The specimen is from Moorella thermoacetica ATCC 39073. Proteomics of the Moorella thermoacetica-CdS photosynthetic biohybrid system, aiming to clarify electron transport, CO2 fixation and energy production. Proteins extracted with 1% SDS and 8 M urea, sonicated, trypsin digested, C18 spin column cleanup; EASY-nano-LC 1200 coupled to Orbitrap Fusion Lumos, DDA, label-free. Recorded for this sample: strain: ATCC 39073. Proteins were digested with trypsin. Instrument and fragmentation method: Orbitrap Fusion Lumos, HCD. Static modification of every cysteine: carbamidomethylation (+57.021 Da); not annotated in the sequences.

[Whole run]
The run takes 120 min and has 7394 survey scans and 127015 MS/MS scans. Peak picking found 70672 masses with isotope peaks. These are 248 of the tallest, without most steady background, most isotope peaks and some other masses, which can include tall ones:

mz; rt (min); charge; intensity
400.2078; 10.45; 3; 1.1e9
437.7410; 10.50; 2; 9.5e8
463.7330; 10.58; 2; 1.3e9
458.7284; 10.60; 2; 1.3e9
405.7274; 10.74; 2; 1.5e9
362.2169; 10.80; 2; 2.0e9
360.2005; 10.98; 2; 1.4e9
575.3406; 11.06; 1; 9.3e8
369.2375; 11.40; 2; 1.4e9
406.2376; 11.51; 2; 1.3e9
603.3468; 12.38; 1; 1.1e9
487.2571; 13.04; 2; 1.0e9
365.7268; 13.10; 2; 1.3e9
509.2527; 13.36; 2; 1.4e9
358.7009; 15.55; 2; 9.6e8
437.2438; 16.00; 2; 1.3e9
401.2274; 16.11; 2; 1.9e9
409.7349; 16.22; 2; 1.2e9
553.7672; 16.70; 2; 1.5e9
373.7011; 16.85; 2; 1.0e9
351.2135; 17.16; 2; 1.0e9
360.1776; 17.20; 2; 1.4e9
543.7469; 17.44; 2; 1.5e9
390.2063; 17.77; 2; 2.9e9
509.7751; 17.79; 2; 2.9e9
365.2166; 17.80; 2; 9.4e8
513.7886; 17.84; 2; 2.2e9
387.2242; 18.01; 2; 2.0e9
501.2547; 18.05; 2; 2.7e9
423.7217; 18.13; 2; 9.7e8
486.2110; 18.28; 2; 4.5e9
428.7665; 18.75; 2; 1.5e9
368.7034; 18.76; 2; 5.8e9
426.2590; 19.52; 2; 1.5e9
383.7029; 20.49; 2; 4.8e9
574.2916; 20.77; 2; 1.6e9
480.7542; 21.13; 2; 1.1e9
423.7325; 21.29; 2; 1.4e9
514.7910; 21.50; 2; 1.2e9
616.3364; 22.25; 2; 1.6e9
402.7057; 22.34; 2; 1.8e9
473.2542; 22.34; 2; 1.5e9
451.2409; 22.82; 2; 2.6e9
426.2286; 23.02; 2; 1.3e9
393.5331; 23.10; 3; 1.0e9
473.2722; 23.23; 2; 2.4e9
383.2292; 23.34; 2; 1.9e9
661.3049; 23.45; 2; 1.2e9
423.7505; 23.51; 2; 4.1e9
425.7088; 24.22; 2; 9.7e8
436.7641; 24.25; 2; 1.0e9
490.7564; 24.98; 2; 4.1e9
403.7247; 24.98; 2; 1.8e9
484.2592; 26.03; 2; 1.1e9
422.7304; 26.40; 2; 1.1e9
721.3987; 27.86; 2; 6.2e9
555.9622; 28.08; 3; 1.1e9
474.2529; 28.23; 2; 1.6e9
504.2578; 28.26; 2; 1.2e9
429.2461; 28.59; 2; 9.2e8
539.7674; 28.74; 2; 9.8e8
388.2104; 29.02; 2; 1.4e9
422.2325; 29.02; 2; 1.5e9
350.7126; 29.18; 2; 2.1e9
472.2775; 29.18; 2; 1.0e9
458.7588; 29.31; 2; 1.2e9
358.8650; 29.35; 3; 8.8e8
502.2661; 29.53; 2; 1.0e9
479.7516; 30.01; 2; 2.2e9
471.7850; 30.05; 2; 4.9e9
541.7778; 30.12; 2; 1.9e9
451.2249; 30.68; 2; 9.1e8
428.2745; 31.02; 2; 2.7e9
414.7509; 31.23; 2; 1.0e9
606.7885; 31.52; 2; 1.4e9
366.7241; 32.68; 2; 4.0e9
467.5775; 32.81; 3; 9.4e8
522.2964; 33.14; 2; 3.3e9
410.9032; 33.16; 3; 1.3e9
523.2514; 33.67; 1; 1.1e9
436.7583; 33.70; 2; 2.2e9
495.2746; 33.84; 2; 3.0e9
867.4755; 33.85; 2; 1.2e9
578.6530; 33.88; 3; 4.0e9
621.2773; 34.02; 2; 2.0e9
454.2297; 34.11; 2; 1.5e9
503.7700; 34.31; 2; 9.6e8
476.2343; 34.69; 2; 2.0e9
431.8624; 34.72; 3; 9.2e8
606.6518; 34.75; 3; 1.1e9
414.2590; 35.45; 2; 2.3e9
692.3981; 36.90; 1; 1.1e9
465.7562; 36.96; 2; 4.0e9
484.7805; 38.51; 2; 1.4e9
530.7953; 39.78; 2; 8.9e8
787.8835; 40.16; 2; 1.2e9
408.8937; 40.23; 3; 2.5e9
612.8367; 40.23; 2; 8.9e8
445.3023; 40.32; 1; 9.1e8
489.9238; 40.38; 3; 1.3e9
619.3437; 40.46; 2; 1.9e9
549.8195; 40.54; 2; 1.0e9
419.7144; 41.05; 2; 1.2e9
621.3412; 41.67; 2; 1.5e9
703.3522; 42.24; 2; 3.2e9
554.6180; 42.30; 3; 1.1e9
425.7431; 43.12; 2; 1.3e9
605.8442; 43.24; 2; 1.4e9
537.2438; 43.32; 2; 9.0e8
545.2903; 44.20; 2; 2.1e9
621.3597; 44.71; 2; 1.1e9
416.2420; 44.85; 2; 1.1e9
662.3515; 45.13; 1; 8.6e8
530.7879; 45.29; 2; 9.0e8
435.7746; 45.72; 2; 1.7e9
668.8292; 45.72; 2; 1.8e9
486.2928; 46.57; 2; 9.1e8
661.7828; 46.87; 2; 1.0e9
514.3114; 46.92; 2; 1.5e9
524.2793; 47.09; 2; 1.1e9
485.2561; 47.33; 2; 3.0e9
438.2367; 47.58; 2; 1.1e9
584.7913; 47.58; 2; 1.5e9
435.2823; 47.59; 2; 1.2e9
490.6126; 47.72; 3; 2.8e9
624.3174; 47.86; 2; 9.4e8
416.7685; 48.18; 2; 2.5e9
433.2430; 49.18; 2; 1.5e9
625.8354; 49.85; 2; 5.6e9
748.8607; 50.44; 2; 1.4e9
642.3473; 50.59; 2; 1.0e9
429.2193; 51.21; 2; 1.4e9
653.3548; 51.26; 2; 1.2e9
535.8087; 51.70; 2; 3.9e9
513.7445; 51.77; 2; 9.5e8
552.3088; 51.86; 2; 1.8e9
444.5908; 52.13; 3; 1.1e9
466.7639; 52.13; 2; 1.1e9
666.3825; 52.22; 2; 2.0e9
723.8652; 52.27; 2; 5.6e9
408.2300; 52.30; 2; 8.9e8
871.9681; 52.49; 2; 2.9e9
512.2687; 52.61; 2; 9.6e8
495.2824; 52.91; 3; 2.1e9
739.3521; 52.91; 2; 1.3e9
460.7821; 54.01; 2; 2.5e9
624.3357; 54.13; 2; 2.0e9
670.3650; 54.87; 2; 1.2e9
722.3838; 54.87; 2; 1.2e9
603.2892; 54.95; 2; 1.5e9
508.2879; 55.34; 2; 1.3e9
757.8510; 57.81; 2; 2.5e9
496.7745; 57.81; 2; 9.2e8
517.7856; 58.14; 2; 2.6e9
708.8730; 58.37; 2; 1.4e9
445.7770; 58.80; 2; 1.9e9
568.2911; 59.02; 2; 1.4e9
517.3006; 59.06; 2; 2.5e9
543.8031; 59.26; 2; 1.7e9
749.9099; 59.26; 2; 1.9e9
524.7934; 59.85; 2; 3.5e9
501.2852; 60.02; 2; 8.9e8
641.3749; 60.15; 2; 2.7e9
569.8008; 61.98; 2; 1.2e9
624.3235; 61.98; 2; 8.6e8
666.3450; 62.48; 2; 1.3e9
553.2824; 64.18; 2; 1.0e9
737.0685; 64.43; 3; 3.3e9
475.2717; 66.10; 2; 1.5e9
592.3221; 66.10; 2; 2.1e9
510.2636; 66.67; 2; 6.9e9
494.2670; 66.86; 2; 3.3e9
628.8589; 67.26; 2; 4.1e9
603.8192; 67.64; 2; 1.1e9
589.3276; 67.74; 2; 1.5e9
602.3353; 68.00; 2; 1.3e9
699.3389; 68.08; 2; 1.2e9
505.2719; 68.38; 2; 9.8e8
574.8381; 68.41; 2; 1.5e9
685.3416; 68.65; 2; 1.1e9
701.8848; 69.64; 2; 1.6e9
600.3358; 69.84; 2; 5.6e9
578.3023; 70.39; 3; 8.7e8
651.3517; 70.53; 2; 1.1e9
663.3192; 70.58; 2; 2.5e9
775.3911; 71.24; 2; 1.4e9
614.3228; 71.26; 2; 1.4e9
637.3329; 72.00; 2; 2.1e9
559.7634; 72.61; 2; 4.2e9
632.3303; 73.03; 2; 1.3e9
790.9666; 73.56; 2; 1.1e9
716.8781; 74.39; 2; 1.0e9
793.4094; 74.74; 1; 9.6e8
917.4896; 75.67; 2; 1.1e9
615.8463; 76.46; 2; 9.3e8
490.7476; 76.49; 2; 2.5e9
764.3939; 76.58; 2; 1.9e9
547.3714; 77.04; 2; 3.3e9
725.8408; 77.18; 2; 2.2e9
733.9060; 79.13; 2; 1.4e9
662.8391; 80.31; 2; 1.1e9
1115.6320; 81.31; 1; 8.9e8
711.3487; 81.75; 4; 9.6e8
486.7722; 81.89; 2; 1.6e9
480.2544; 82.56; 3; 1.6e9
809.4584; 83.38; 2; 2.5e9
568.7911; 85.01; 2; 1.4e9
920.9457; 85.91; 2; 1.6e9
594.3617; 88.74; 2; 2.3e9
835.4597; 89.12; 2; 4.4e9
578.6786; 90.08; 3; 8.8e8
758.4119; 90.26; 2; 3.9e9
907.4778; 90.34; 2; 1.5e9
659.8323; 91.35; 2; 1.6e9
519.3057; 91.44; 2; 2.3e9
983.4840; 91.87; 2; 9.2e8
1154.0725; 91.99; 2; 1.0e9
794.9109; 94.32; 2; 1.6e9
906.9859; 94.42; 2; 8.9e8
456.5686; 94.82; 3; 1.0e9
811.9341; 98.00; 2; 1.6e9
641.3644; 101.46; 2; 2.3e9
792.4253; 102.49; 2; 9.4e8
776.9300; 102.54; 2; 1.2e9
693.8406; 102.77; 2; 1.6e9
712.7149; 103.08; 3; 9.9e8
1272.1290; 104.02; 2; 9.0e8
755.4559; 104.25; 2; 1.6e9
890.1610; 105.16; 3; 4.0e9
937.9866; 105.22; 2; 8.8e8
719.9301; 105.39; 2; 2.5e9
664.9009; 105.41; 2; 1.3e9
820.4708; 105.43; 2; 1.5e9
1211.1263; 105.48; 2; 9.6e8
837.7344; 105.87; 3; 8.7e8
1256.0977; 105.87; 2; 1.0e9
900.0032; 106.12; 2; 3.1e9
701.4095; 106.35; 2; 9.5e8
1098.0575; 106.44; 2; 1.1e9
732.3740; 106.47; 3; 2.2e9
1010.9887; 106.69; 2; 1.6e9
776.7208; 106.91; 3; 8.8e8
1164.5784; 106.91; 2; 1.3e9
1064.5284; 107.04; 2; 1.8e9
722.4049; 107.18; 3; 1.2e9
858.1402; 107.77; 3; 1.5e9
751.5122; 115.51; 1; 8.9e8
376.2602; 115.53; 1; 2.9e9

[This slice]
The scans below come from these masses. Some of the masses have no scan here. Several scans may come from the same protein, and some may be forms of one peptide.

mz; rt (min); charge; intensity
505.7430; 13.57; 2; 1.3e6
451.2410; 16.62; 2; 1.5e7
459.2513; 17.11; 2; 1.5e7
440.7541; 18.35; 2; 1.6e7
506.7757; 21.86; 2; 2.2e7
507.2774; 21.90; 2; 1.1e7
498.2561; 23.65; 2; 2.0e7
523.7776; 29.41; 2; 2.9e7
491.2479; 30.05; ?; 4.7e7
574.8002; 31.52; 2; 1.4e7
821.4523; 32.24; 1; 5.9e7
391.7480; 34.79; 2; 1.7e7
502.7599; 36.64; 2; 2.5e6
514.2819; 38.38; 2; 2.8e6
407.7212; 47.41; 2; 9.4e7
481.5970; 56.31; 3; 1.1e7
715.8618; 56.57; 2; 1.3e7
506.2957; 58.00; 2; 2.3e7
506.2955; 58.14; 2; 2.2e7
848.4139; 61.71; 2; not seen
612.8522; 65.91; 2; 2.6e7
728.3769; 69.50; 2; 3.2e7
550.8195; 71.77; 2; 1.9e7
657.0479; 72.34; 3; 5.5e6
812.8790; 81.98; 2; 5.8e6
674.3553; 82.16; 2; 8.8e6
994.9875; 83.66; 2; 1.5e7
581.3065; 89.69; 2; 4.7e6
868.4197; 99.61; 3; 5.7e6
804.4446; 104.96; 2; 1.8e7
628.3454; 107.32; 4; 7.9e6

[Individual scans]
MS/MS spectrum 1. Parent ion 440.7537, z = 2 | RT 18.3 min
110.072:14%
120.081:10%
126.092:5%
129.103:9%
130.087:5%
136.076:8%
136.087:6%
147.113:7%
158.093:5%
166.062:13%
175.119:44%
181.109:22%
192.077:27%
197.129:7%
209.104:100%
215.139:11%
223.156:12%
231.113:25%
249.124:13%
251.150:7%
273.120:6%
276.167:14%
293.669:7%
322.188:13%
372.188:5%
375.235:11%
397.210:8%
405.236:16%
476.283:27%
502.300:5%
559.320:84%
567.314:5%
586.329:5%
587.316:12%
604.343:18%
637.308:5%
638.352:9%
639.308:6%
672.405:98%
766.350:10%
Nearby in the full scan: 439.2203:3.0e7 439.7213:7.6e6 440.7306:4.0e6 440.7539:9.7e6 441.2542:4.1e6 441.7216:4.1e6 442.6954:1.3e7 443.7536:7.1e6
Labelled peaks: y1 (175.119); y4 (502.300); y5 (559.320); y6 (672.405); y7^2+ (405.236); b2 (209.104); b3 (322.188); y1-NH3 (158.093); y2-NH3 (273.120); y3-NH3 (372.188); a2 (181.109); internal HI-CO (223.156); internal HI (251.150); imm H (110.072)
What it could be:
1) AHIGLVDR	99%
Source protein: DNA mismatch repair protein MutS (mutS, Q2RJG2)

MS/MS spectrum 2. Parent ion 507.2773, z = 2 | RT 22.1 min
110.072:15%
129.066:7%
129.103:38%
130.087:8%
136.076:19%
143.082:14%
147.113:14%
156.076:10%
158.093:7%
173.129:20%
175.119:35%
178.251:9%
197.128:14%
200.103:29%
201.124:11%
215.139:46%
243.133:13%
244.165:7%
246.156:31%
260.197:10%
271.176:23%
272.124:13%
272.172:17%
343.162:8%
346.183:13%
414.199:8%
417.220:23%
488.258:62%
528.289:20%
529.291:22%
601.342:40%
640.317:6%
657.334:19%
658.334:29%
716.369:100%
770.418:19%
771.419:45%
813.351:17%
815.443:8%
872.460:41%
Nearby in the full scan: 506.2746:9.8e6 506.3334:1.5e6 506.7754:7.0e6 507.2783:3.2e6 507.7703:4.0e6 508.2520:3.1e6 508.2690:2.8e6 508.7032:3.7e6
Labelled peaks: y1 (175.119); y2 (272.172); y4 (528.289); y5 (657.334); y6 (770.418); b2 (243.133); y1-NH3 (158.093); a2 (215.139); y4 13C (529.291); y5 13C (658.334); y6 13C (771.419)
What it could be:
1) EILEQQPR with an M+1 precursor	50%
2) ELLEQQPR with an M+1 precursor	50%
Source protein: DNA mismatch repair protein MutS (mutS, Q2RJG2)

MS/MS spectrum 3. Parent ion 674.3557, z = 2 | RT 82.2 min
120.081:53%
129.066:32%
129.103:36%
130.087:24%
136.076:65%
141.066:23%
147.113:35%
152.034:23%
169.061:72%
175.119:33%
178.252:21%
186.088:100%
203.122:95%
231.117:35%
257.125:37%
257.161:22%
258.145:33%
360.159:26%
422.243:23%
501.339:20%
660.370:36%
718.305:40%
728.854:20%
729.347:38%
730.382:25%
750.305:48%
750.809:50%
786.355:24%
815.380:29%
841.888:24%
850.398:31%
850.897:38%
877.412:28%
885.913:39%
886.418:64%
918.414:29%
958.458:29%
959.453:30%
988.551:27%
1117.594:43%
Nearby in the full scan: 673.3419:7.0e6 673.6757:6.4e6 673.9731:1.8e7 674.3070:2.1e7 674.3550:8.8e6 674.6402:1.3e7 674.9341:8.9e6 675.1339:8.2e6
Labelled peaks: y1 (147.113); y5 (501.339); y9 (988.551); y10 (1117.594); b2 (231.117); b3 (360.159); b8 (918.414); y1-H2O (129.103); y1-NH3 (130.087); a2 (203.122)
What it could be:
1) MVEMQEVAGILK	85%
Source protein: DNA mismatch repair protein MutS (mutS, Q2RJG2)

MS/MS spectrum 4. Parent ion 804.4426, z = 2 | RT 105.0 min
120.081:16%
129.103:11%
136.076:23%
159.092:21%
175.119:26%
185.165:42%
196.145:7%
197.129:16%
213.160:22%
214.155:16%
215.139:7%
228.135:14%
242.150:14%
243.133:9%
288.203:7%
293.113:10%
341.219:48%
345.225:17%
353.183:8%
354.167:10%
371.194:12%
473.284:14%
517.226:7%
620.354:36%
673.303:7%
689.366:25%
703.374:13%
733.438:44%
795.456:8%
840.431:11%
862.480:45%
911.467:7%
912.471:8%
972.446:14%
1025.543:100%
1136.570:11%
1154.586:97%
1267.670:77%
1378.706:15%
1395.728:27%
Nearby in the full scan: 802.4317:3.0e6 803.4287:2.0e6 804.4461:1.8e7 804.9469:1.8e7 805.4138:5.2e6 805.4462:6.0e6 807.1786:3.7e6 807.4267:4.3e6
Labelled peaks: y1 (175.119); y2 (288.203); y3 (345.225); y4 (473.284); y5 (620.354); y6 (733.438); y7 (862.480); y8 (1025.543); y9 (1154.586); y10 (1267.670); y11 (1395.728); b2 (213.160); b3 (341.219); y9-H2O (1136.570); y11-NH3 (1378.706); y11-H2O^2+ (689.366); a2 (185.165); internal QL-CO (214.155); internal LE-CO (215.139); internal VQ (228.135); internal QL (242.150); internal LE (243.133); internal EY (293.113); internal QLE-H2O (353.183); internal QLE (371.194); imm F (120.081); imm Y (136.076)
What it could be:
1) LVQLEYELFQGLR	99%
Source protein: DNA mismatch repair protein MutS (mutS, Q2RJG2)

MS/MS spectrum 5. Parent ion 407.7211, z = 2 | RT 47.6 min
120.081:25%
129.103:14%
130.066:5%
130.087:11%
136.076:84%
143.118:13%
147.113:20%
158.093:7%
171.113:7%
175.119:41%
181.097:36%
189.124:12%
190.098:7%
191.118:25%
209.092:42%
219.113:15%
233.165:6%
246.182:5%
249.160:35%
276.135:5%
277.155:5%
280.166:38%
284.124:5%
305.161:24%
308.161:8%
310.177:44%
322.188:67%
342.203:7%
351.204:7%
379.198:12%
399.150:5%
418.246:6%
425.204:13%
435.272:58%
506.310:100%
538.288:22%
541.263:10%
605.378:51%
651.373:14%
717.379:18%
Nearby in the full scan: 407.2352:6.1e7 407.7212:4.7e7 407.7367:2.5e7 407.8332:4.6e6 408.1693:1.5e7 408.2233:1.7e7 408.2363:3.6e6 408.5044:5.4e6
Labelled peaks: no ion series assigned
What it could be: no reliable match

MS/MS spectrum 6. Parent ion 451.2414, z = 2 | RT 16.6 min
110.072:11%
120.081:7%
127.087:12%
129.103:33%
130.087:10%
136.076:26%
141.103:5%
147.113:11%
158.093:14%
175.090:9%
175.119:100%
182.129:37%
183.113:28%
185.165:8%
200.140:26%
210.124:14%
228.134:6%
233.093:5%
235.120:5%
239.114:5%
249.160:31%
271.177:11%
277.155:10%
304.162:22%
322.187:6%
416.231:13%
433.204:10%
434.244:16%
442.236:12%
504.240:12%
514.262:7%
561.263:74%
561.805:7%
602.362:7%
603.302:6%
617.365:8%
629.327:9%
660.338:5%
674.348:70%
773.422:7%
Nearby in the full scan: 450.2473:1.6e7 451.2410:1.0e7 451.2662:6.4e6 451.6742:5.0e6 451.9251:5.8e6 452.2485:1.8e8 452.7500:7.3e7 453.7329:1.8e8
Labelled peaks: y1 (175.119); y2 (304.162); y3 (433.204); y4 (504.240); y5 (561.263); y6 (674.348); y7 (773.422); b2 (228.134); y1-NH3 (158.093); b2-H2O (210.124); a2 (200.140); p-H2O^2+ (442.236)
What it could be:
1) QVLGAEER	99%
Source protein: DNA mismatch repair protein MutS (mutS, Q2RJG2)

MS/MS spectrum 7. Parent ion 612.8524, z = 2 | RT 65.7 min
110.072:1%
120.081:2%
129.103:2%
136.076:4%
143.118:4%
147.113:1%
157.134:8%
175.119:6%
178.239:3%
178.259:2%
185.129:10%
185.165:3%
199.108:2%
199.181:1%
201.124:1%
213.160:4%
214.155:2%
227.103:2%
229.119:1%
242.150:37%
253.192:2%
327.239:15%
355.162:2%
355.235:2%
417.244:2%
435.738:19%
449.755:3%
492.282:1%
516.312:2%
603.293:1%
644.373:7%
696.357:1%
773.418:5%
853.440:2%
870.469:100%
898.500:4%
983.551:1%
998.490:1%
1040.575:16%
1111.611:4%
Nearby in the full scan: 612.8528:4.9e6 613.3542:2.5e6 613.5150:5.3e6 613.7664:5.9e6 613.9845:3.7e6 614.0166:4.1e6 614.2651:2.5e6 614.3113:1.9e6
Labelled peaks: y1 (175.119); y3 (417.244); y4 (516.312); y5 (644.373); y6 (773.418); y7 (870.469); y7^2+ (435.738); y8 (983.551); y8^2+ (492.282); y9 (1040.575); y10 (1111.611); b2 (185.129); b3 (242.150); b4 (355.235); y7-NH3 (853.440); a2 (157.134); a3 (214.155); a4 (327.239); internal VL-CO (185.165); internal PE-CO (199.108); internal VL (213.160); internal PE (227.103); internal PEQ (355.162); internal PEQVLE (696.357)
What it could be:
1) LAGLPEQVLER	99%
Source protein: DNA mismatch repair protein MutS (mutS, Q2RJG2)

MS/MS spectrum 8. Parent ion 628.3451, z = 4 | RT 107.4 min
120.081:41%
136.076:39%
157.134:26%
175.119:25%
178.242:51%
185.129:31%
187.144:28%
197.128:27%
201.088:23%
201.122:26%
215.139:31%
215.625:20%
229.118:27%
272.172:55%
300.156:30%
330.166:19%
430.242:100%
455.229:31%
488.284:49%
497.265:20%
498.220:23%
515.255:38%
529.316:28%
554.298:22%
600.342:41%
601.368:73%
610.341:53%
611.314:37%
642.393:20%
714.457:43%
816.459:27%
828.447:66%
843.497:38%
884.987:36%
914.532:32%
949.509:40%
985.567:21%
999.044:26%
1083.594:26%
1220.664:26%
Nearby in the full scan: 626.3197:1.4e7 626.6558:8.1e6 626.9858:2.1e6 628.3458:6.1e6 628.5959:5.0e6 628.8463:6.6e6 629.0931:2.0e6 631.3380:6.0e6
Labelled peaks: y1 (175.119); y4 (430.242); y4^2+ (215.625); y5 (529.316); y6 (642.393); y9 (1083.594); y10 (1220.664); y15^2+ (828.447); y16^2+ (884.987); y17^2+ (949.509); y18^2+ (999.044); b2 (215.139); b3 (330.166); b2-H2O (197.128); a2 (187.144); internal DLA (300.156); imm F (120.081)
What it could be:
1) LTDLAVELGAVAHHFFFLVPTGR	99%
Source protein: Radical SAM (Moth_1245, Q2RJ30)

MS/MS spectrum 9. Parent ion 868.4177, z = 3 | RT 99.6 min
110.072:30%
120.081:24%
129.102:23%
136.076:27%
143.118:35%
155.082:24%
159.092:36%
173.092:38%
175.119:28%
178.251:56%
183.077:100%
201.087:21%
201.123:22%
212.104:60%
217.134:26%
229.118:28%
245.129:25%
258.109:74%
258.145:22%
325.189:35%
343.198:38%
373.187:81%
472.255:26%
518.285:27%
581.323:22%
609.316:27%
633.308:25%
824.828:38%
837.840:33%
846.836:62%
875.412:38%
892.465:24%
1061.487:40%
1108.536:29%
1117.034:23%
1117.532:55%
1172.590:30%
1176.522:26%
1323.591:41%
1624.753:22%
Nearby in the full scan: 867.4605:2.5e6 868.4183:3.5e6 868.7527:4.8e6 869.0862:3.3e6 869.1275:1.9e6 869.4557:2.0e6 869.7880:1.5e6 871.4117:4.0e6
Labelled peaks: y4 (518.285); y5 (633.308); y7 (875.412); y8 (1061.487); y9 (1176.522); y10 (1323.591); y13 (1624.753); y18^2+ (1117.034); b2 (201.087); b3 (258.109); y1-H2O (129.102); y2-H2O (258.145); b2-H2O (183.077); a2 (173.092); internal TV (201.123); internal PF-CO (217.134); internal PF (245.129); internal PFQ (373.187); internal PFQV (472.255); internal PFQVH (609.316); imm H (110.072); imm F (120.081); imm W (159.092); y18^2+ 13C (1117.532)
What it could be:
1) EAGLPFQVHTTVFDWNQDELEK	90%
Source protein: Radical SAM (Moth_1245, Q2RJ30)

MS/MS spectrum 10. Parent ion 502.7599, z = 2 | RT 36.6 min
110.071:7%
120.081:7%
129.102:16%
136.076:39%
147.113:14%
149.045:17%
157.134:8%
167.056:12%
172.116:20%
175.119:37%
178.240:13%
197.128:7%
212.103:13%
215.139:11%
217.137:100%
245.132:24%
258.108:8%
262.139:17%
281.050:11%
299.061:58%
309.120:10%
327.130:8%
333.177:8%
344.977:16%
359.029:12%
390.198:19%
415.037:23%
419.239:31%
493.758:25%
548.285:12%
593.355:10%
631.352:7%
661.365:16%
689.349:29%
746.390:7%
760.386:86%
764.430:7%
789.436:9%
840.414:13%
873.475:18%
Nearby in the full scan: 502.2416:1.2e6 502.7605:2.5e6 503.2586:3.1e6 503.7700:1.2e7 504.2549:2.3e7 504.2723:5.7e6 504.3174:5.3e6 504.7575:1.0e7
Labelled peaks: y1 (175.119); y3 (419.239); y4 (548.285); y5 (661.365); y6 (789.436); b3-NH3 (327.130); p-H2O^2+ (493.758); imm F (120.081)
What it could be:
1) QSQLEPFR	90%
Source protein: Cytochrome bd quinol oxidase subunit 1 apoprotein (Moth_2095, Q2RGQ2)

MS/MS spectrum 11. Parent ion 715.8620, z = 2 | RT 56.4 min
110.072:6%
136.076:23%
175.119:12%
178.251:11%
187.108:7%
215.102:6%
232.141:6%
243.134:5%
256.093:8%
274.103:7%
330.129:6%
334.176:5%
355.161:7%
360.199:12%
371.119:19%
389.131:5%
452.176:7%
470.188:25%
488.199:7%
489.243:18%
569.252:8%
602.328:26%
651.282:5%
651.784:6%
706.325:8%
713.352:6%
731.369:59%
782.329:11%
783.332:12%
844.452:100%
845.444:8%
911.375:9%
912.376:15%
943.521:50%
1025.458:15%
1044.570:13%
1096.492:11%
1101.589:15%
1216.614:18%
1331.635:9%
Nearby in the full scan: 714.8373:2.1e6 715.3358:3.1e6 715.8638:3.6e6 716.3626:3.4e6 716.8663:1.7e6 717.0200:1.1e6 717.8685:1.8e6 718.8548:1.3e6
Labelled peaks: y1 (175.119); y2 (232.141); y3 (360.199); y4 (489.243); y5 (602.328); y6 (731.369); y7 (844.452); y8 (943.521); y9 (1044.570); y10 (1101.589); y11 (1216.614); y12 (1331.635); b2 (215.102); b3 (330.129); b5 (488.199); y6-H2O (713.352); b5-H2O (470.188); b6-H2O (569.252); a2 (187.108); internal IE (243.134); internal DGT-H2O (256.093); internal DGT (274.103); internal DDGT (389.131)
What it could be:
1) VDDGTVIEIEQGR	99%
Source protein: DNA mismatch repair protein MutS (mutS, Q2RJG2)

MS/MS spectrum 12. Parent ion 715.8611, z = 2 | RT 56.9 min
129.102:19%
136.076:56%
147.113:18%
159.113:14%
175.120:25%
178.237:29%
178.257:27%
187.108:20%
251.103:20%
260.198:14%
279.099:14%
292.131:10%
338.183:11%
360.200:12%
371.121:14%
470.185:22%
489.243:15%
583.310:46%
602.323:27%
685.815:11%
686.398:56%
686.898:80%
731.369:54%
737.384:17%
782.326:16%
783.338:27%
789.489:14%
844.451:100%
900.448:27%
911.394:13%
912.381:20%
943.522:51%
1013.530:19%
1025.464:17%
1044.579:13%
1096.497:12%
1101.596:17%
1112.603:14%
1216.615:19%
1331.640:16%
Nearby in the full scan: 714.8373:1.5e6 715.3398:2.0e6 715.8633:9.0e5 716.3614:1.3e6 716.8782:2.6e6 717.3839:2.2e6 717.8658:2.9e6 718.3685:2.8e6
The same precursor as scan 11. Shared peaks include that scan's y5, y6, y7, y8, y9, y10, y11 and y12.
Labelled peaks: y1 (175.120); y3 (360.200); y4 (489.243); y5 (602.323); y6 (731.369); y7 (844.451); y8 (943.522); y9 (1044.579); y10 (1101.596); y11 (1216.615); y12 (1331.640); b5-H2O (470.185); a2 (187.108)
What it could be:
1) VDDGTVIEIEQGR	99%
Source protein: DNA mismatch repair protein MutS (mutS, Q2RJG2)

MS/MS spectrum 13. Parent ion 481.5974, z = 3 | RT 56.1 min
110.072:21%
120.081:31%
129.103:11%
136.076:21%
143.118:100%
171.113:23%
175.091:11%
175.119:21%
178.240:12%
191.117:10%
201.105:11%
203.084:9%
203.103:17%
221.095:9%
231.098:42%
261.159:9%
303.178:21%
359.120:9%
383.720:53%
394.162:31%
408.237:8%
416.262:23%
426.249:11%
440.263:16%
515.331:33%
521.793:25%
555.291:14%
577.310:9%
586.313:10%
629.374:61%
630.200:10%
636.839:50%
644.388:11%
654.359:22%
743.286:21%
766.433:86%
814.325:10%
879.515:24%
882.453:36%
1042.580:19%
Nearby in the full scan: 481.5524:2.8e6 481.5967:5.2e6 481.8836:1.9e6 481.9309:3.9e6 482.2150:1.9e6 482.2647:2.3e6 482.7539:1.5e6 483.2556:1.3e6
Labelled peaks: y1 (175.119); y3 (303.178); y4 (416.262); y5 (515.331); y6 (629.374); y7 (766.433); y7^2+ (383.720); y8 (879.515); y8^2+ (440.263); y9 (1042.580); y9^2+ (521.793); y10^2+ (586.313); y11^2+ (636.839); b2 (171.113); y10-H2O^2+ (577.310); a2 (143.118); internal TE-CO (203.103); internal TE (231.098); internal TEY (394.162); imm H (110.072); imm Y (136.076)
What it could be:
1) AVTEYIHNVIGAR	99%
Source protein: DNA mismatch repair protein MutS (mutS, Q2RJG2)

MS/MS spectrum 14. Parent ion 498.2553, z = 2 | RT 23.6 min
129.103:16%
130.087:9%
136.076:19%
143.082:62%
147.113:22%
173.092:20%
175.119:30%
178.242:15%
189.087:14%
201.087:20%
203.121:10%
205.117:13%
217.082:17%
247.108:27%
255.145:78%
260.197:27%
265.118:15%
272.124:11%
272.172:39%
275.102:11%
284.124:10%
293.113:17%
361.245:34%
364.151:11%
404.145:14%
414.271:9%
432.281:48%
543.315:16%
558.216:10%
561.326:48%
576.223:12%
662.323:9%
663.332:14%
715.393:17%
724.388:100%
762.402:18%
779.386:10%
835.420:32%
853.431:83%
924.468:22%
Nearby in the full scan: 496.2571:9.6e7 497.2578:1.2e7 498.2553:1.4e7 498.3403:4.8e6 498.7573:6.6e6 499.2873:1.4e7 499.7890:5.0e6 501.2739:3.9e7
Labelled peaks: y1 (147.113); y2 (260.197); y3 (361.245); y4 (432.281); y5 (561.326); y6 (724.388); y7 (853.431); y8 (924.468); b2 (143.082); b3 (272.124); y1-H2O (129.103); y1-NH3 (130.087); y4-H2O (414.271); y5-H2O (543.315); y7-H2O (835.420); internal AT (173.092); internal AE (201.087); internal EY-CO (265.118); internal EY-H2O (275.102); internal EY (293.113); internal AEY (364.151); imm Y (136.076)
What it could be:
1) AAEYEATLK	99%
Source protein: Radical SAM (Moth_1245, Q2RJ30)

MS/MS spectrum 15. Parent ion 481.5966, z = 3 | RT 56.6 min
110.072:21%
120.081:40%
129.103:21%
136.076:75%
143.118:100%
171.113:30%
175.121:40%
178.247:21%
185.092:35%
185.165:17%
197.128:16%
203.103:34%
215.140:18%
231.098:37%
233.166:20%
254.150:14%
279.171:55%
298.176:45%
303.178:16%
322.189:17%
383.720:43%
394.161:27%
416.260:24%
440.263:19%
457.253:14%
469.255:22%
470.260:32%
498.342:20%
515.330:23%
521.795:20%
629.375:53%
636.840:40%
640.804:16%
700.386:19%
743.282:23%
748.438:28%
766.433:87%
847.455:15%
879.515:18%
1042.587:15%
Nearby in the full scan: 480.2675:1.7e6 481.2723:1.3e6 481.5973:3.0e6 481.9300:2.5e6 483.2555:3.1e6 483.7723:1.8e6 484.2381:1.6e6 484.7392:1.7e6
The same precursor as scan 13. Shared peaks include scan 13's y6, y7, y7^2+, y8, y8^2+, y9, y9^2+ and y11^2+.
Labelled peaks: y1 (175.121); y3 (303.178); y4 (416.260); y5 (515.330); y6 (629.375); y7 (766.433); y7^2+ (383.720); y8 (879.515); y8^2+ (440.263); y9 (1042.587); y9^2+ (521.795); y11^2+ (636.840); b2 (171.113); b3-H2O (254.150); a2 (143.118); internal TE-CO (203.103); internal TE (231.098); internal TEY (394.161); imm H (110.072); imm Y (136.076)
What it could be:
1) AVTEYIHNVIGAR	99%
Source protein: DNA mismatch repair protein MutS (mutS, Q2RJG2)

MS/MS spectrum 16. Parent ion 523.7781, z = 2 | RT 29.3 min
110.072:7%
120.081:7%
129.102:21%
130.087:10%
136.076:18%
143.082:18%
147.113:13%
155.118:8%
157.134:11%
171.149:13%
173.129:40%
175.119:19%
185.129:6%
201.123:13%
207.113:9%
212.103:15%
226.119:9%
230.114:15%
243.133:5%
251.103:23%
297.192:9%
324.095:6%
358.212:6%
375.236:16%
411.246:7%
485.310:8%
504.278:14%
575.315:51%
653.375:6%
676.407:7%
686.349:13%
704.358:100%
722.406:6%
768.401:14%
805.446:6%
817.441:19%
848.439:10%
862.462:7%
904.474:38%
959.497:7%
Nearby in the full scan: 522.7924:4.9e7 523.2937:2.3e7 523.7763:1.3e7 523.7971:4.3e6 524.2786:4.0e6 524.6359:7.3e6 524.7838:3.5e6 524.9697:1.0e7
Labelled peaks: y1 (175.119); y3 (375.236); y4 (504.278); y5 (575.315); y6 (704.358); y7 (817.441); y8 (904.474); b2 (143.082); b3 (230.114); y3-NH3 (358.212); y6-H2O (686.349); b3-H2O (212.103); internal SI-CO (173.129); internal SI (201.123); internal IE (243.133)
What it could be:
1) AASIEAESLR	99%
Source protein: Radical SAM (Moth_1245, Q2RJ30)

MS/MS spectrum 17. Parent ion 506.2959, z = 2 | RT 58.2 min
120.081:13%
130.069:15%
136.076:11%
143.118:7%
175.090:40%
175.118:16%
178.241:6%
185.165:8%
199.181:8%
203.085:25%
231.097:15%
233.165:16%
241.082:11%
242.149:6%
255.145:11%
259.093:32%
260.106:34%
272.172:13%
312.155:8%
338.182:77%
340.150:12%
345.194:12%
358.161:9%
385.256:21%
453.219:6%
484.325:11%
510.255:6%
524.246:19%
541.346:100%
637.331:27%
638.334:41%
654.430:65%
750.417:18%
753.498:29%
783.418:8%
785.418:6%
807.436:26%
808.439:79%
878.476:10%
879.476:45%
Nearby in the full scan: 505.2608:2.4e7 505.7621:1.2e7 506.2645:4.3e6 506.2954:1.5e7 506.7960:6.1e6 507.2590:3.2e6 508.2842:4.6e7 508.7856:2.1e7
Labelled peaks: y1 (175.118); y2 (272.172); y3 (385.256); y4 (484.325); y5 (541.346); y6 (654.430); y7 (753.498); b2 (259.093); b3 (358.161); y2-NH3 (255.145); b2-H2O (241.082); b3-H2O (340.150); b5-H2O (510.255); a2 (231.097)
What it could be:
1) EEVLGVLPR	99%
Source protein: DNA mismatch repair protein MutS (mutS, Q2RJG2)
Further peaks fit a co-eluting peptide: MAGLLADYR, 2+, precursor 505.26. Ions: b2 (203.085); b3 (260.106); y2 (338.182); y4 (524.246); y5 (637.331); y6 (750.417); y7 (807.436); y8 (878.476)

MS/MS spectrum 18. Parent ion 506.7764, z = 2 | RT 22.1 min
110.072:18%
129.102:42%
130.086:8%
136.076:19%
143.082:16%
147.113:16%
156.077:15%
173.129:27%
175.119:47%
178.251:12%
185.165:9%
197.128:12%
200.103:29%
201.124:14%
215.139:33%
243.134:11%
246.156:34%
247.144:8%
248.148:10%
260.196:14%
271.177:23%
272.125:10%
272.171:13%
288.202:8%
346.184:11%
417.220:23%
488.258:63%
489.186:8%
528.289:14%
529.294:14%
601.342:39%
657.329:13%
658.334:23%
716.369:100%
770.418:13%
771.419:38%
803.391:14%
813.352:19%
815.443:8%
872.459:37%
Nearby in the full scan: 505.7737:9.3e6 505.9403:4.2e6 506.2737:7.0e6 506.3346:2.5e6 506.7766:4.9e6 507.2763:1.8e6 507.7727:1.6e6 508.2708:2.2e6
Labelled peaks: y1 (175.119); y2 (272.171); y4 (528.289); y5 (657.329); y6 (770.418); b2 (243.134); a2 (215.139)
What it could be:
1) EILEQQPR	50%
2) ELLEQQPR	50%
Source protein: DNA mismatch repair protein MutS (mutS, Q2RJG2)

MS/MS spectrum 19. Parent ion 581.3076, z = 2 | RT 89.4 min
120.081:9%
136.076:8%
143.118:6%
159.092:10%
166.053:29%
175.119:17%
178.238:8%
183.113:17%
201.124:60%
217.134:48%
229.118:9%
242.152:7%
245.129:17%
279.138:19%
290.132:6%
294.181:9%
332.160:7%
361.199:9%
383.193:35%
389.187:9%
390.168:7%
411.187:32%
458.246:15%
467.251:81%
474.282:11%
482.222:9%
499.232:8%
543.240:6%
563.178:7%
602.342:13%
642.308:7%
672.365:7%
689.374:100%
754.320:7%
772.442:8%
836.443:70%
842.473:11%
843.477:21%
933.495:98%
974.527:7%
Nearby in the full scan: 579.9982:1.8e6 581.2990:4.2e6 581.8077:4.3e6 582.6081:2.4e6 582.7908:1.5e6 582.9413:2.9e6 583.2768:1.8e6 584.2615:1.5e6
Labelled peaks: y1 (175.119); y2 (361.199); y3 (474.282); y4 (602.342); y5 (689.374); y6 (836.443); y7 (933.495); y7^2+ (467.251); b2 (229.118); y7-H2O^2+ (458.246); a2 (201.124); internal PF-CO (217.134); internal QL (242.152); internal PF (245.129); internal PFS (332.160); imm F (120.081); imm W (159.092)
What it could be:
1) EVPFSQLWR	99%
Source protein: Radical SAM (Moth_1245, Q2RJ30)

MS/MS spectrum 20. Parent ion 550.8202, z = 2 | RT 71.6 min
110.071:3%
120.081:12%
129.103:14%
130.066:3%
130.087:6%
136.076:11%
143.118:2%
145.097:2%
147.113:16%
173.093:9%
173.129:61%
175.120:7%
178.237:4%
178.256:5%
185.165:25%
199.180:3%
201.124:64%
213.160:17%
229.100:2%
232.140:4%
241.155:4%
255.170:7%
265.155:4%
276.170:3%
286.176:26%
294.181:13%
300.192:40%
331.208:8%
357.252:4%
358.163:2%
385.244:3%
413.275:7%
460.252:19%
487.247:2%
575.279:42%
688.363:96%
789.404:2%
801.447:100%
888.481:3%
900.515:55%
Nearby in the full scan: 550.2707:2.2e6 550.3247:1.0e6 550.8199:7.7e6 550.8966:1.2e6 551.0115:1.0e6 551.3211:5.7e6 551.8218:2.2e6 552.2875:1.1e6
Labelled peaks: y1 (175.120); y2 (232.140); y3 (331.208); y4 (460.252); y5 (575.279); y6 (688.363); y7 (801.447); y8 (900.515); b2 (201.124); b3 (300.192); b4 (413.275); a2 (173.129); internal LV-CO (185.165); internal LV (213.160); internal LDE (358.163)
What it could be:
1) SLVILDEVGR	99%
Source protein: DNA mismatch repair protein MutS (mutS, Q2RJG2)

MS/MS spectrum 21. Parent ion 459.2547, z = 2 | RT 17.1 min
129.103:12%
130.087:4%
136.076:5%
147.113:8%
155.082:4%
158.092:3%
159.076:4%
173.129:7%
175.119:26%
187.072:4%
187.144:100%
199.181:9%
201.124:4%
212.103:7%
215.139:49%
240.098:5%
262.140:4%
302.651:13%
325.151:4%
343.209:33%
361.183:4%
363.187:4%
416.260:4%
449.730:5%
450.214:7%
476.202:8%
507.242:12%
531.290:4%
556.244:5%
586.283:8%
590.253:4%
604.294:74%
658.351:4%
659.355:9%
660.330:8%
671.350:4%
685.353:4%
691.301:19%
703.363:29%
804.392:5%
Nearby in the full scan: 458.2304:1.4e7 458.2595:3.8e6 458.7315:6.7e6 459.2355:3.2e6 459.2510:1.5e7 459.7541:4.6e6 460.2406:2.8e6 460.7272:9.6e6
Labelled peaks: y1 (147.113); y2 (262.140); y3 (363.187); y5 (507.242); y6 (604.294); y6^2+ (302.651); y7 (703.363); b2 (215.139); y1-H2O (129.103); y1-NH3 (130.087); y6-H2O (586.283); y7-H2O (685.353); a2 (187.144); internal PG (155.082)
What it could be:
1) TIVPGSTDK	90%
Source protein: DNA mismatch repair protein MutS (mutS, Q2RJG2)

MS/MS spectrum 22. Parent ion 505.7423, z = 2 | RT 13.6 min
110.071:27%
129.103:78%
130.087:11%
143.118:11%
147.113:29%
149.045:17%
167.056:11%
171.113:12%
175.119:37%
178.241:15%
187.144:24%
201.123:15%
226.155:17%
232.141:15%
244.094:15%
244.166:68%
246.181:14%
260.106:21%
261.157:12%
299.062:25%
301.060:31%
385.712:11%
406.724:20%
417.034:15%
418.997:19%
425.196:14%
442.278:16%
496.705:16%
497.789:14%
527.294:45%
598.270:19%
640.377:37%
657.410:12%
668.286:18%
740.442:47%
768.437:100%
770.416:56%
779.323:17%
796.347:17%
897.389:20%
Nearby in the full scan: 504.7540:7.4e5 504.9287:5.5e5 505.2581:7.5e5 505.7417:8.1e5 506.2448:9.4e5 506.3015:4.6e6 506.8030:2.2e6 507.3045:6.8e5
Labelled peaks: y1 (147.113); y2 (261.157); y5 (668.286); y6 (796.347); y7 (897.389); y1-H2O (129.103); y1-NH3 (130.087); y6-NH3 (779.323); a2 (187.144)
What it could be:
1) LTQDEYNK	90%
Source protein: Uncharacterized protein (Moth_0311, Q2RLP4)

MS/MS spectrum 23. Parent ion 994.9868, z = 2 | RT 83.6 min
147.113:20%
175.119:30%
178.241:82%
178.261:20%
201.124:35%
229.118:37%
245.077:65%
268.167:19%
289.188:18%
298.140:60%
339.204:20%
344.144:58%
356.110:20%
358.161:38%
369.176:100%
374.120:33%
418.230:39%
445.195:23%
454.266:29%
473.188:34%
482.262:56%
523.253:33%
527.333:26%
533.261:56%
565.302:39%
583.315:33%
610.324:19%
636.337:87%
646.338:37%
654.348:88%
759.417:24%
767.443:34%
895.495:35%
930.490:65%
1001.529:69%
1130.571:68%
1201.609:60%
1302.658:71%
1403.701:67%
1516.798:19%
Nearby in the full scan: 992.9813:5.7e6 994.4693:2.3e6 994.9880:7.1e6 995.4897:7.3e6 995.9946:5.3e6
Labelled peaks: y1 (147.113); y3 (289.188); y4 (418.230); y5 (533.261); y6 (646.338); y7 (759.417); y9 (930.490); y10 (1001.529); y11 (1130.571); y12 (1201.609); y13 (1302.658); y14 (1403.701); y15 (1516.798); b2 (229.118); b3 (344.144); b4 (473.188); a2 (201.124); a4 (445.195); internal ED (245.077); internal EDE-H2O (356.110); internal DEL (358.161); internal EDE (374.120)
What it could be:
1) VEDELTTAEAGNLIDEAAK	99%
Source protein: Radical SAM (Moth_1245, Q2RJ30)

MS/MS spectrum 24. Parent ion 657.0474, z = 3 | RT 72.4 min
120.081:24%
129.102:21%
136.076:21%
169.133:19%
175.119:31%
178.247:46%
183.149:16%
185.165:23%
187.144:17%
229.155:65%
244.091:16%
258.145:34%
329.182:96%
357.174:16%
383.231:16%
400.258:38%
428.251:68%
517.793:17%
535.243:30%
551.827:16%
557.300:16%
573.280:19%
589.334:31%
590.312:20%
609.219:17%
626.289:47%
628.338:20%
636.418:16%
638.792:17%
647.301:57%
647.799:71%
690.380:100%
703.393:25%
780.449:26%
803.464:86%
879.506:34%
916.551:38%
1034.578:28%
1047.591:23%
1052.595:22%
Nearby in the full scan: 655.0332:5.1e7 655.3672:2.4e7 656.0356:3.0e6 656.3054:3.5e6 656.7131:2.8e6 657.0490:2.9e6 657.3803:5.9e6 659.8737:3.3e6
Labelled peaks: y1 (175.119); y5 (589.334); y6 (690.380); y7 (803.464); y8 (916.551); b6 (636.418); b11 (1052.595); b11-H2O (1034.578); b11-H2O^2+ (517.793); internal LGS (258.145)
What it could be:
1) GLRPVLGSNGTLLTTELAR with an M+1 precursor	90%
Source protein: Radical SAM (Moth_1245, Q2RJ30)

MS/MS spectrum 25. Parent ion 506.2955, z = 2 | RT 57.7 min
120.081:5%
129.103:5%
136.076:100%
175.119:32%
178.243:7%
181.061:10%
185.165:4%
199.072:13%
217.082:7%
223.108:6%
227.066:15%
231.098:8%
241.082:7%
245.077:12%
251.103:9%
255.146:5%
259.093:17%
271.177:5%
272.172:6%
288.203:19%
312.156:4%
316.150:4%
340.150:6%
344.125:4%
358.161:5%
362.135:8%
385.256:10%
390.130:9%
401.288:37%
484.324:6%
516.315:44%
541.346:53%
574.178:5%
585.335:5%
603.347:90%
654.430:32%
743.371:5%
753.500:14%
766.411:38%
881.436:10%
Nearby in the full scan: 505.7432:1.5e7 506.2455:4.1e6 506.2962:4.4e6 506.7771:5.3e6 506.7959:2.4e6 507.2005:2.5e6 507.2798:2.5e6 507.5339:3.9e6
Same precursor as scan 17 and at about the same time. Recurring here: scan 17's b3, y1, y2, y3, y4, y5, y6 and y7.
Labelled peaks: y1 (175.119); y2 (272.172); y3 (385.256); y4 (484.324); y5 (541.346); y5^2+ (271.177); y6 (654.430); y7 (753.500); b2 (259.093); b3 (358.161); y2-NH3 (255.146); b2-H2O (241.082); b3-H2O (340.150); a2 (231.098)
What it could be:
1) EEVLGVLPR	99%
Source protein: DNA mismatch repair protein MutS (mutS, Q2RJG2)
Further peaks fit a co-eluting peptide: EDYSDLIR, 2+, precursor 505.74. Ions: b2 (245.077); y2 (288.203); y3 (401.288); y4 (516.315); y5 (603.347); y6 (766.411); y7 (881.436)

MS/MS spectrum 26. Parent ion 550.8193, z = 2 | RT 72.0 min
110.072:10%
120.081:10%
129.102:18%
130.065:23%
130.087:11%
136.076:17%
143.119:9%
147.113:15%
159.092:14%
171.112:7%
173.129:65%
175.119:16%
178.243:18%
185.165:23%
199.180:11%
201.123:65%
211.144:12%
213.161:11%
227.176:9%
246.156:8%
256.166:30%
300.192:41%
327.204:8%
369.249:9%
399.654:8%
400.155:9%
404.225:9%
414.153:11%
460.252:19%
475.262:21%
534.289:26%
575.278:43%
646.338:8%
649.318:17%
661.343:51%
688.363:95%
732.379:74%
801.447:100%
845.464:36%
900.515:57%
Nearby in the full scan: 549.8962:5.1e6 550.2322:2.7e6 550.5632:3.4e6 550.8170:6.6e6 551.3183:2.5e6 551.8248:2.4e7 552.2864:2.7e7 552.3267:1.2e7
The same precursor as scan 20 and at about the same time. The peaks in common include that scan's b2, b3, y1, y4, y5, y6, y7 and y8.
Labelled peaks: y1 (175.119); y4 (460.252); y5 (575.278); y6 (688.363); y7 (801.447); y8 (900.515); b2 (201.123); b3 (300.192); a2 (173.129); internal LV-CO (185.165); internal IL-CO (199.180); internal LV (213.161); internal IL (227.176)
What it could be:
1) SLVILDEVGR	99%
Source protein: DNA mismatch repair protein MutS (mutS, Q2RJG2)

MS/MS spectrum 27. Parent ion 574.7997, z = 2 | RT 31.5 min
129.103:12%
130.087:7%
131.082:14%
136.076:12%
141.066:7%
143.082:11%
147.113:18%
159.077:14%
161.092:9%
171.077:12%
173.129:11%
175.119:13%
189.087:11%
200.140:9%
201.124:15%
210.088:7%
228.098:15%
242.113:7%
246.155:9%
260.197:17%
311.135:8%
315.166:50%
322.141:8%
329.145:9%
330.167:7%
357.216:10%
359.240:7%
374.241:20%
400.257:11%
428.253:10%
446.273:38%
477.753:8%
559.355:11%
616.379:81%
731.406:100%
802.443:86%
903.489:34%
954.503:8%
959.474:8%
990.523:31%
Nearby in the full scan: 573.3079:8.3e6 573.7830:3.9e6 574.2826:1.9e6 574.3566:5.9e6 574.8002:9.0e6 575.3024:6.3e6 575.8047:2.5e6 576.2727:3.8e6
Labelled peaks: y1 (175.119); y2 (246.155); y3 (359.240); y4 (446.273); y5 (559.355); y6 (616.379); y7 (731.406); y8 (802.443); y9 (903.489); y10 (990.523); b2 (159.077); b2-H2O (141.066); b3-H2O (228.098); b4-H2O (329.145); a2 (131.082); internal TS-CO (161.092); internal TS-H2O (171.077); internal LS-CO (173.129); internal TS (189.087); internal LS (201.124)
What it could be:
1) GTSTADGLSIAR	99%
Source protein: DNA mismatch repair protein MutS (mutS, Q2RJG2)

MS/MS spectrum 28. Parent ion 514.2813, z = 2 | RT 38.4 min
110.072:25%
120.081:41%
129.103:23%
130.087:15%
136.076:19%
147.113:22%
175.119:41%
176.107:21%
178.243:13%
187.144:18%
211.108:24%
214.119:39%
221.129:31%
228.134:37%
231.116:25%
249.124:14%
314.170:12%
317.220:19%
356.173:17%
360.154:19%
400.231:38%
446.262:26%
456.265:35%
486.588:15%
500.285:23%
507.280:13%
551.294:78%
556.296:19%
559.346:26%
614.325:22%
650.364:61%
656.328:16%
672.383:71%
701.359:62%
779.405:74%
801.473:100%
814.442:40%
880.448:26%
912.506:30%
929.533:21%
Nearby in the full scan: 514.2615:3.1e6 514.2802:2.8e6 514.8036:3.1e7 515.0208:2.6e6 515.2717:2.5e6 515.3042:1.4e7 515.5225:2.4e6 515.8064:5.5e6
Labelled peaks: y1 (175.119); y4 (500.285); y5 (614.325); y6 (701.359); y7 (814.442); b2 (214.119)
What it could be:
1) VNISNPIDR	95%
Source protein: Uncharacterized protein (Moth_0311, Q2RLP4)
Further peaks fit a co-eluting peptide: VQEIIEAVK, 2+, precursor 514.80. Ions: y1 (147.113); b2 (228.134); y3 (317.220); y4 (446.262); y5 (559.346); y7 (801.473); y8 (929.533)

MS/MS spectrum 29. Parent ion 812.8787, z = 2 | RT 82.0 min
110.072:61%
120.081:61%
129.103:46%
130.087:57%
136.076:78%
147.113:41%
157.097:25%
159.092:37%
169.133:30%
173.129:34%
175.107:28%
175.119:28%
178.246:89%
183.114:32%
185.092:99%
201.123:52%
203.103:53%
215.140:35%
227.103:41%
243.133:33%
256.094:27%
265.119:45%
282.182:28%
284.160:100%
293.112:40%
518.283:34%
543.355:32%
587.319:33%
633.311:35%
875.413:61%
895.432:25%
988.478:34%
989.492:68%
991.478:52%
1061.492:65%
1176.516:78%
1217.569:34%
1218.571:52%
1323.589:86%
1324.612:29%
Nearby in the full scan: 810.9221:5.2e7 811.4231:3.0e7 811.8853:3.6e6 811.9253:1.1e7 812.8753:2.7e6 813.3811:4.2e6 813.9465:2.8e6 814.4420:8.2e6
Against scan 9, this peptide measures about 978.49 Da lighter. The peaks in common include scan 9's y4, y5, y7, y8, y9 and y10.
Labelled peaks: y1 (147.113); y4 (518.283); y5 (633.311); y7 (875.413); y8 (1061.492); y9 (1176.516); y10 (1323.589); b2 (203.103); y1-H2O (129.103); y1-NH3 (130.087); b2-H2O (185.092); b3-H2O (284.160); a2 (175.107); internal TV-CO (173.129); internal TV-H2O (183.114); internal TV (201.123); internal EL-CO (215.140); internal EL (243.133); imm F (120.081); imm W (159.092)
What it could be:
1) TTVFDWNQDELEK	99%
Source protein: Radical SAM (Moth_1245, Q2RJ30)

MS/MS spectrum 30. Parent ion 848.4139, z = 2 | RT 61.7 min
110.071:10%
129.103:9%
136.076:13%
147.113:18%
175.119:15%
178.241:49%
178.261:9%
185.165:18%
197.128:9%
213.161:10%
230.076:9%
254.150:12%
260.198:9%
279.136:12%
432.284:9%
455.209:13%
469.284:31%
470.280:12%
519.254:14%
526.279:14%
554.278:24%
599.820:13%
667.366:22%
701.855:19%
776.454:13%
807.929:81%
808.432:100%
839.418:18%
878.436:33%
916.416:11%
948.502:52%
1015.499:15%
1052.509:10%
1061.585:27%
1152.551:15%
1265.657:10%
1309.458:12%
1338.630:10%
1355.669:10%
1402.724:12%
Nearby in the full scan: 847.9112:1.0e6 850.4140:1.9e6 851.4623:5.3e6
Labelled peaks: no ion series assigned
What it could be: unassigned

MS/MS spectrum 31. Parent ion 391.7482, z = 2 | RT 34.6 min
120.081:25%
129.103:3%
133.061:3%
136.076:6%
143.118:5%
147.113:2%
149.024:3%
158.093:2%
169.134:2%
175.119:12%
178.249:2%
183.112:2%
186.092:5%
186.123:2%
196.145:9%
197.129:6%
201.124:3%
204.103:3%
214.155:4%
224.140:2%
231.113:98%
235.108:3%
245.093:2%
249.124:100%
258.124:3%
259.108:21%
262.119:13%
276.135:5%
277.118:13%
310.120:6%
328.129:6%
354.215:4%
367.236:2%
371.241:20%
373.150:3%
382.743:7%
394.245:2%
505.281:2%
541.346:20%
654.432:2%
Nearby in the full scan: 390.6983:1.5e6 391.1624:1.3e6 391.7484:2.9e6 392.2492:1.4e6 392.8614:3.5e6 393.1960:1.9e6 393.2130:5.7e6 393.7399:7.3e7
Labelled peaks: y1 (175.119); y3 (371.241); y5 (541.346); y6 (654.432); y1-NH3 (158.093); y3-NH3 (354.215); b2-H2O (224.140); b4-H2O (394.245); a2 (214.155); p-H2O^2+ (382.743)
What it could be:
1) QLGIPVR	99%
Source protein: Radical SAM (Moth_1245, Q2RJ30)

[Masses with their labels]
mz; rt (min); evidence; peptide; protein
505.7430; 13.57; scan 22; LTQDEYNK; Uncharacterized protein (Q2RLP4)
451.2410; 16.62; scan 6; QVLGAEER; mutS
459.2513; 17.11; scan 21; TIVPGSTDK; mutS
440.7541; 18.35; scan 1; AHIGLVDR; mutS
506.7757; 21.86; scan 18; EILEQQPR (I or L uncertain); mutS
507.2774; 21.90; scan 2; EILEQQPR with an M+1 precursor (I or L uncertain); mutS
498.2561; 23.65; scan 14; AAEYEATLK; Radical SAM (Q2RJ30)
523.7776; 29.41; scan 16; AASIEAESLR; Radical SAM (Q2RJ30)
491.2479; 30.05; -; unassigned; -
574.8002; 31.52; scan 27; GTSTADGLSIAR; mutS
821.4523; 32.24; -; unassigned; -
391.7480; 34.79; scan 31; QLGIPVR; Radical SAM (Q2RJ30)
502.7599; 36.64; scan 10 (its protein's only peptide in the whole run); QSQLEPFR; Cytochrome bd quinol oxidase subunit 1 apoprotein (Q2RGQ2) (rests on one peptide)
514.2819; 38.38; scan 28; VNISNPIDR; Uncharacterized protein (Q2RLP4)
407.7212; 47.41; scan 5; unassigned; -
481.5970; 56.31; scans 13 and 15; AVTEYIHNVIGAR; mutS
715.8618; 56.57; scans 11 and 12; VDDGTVIEIEQGR; mutS
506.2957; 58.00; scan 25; EEVLGVLPR; mutS
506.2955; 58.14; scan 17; EEVLGVLPR; mutS
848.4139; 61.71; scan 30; unassigned; -
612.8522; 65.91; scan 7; LAGLPEQVLER; mutS
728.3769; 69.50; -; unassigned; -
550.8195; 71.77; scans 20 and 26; SLVILDEVGR; mutS
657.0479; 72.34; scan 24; GLRPVLGSNGTLLTTELAR with an M+1 precursor; Radical SAM (Q2RJ30)
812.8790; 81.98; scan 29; TTVFDWNQDELEK; Radical SAM (Q2RJ30)
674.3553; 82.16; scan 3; MVEMQEVAGILK; mutS
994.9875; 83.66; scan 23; VEDELTTAEAGNLIDEAAK; Radical SAM (Q2RJ30)
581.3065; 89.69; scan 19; EVPFSQLWR; Radical SAM (Q2RJ30)
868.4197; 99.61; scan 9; EAGLPFQVHTTVFDWNQDELEK; Radical SAM (Q2RJ30)
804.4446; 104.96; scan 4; LVQLEYELFQGLR; mutS
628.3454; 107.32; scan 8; LTDLAVELGAVAHHFFFLVPTGR; Radical SAM (Q2RJ30)

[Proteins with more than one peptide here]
- Scans 1, 2, 3, 4, 6, 7, 11, 12, 13, 15, 17, 18, 20, 21, 25, 26 and 27: 12 peptides of DNA mismatch repair protein MutS (mutS, Q2RJG2). These scans cover residues 514-543, 574-586, 648-655, 674-685, 691-725, 764-772, 781-791 and 794-801 of its 863 residues.
- Scans 8, 9, 14, 16, 19, 23, 24, 29 and 31: 9 peptides of Radical SAM (Moth_1245, Q2RJ30). These scans cover residues 26-44, 74-92, 136-199, 226-232 and 267-275 of its 335 residues.
- Scans 22 and 28: 2 peptides of Uncharacterized protein (Moth_0311, Q2RLP4). These scans cover residues 270-278 and 311-318 of its 485 residues.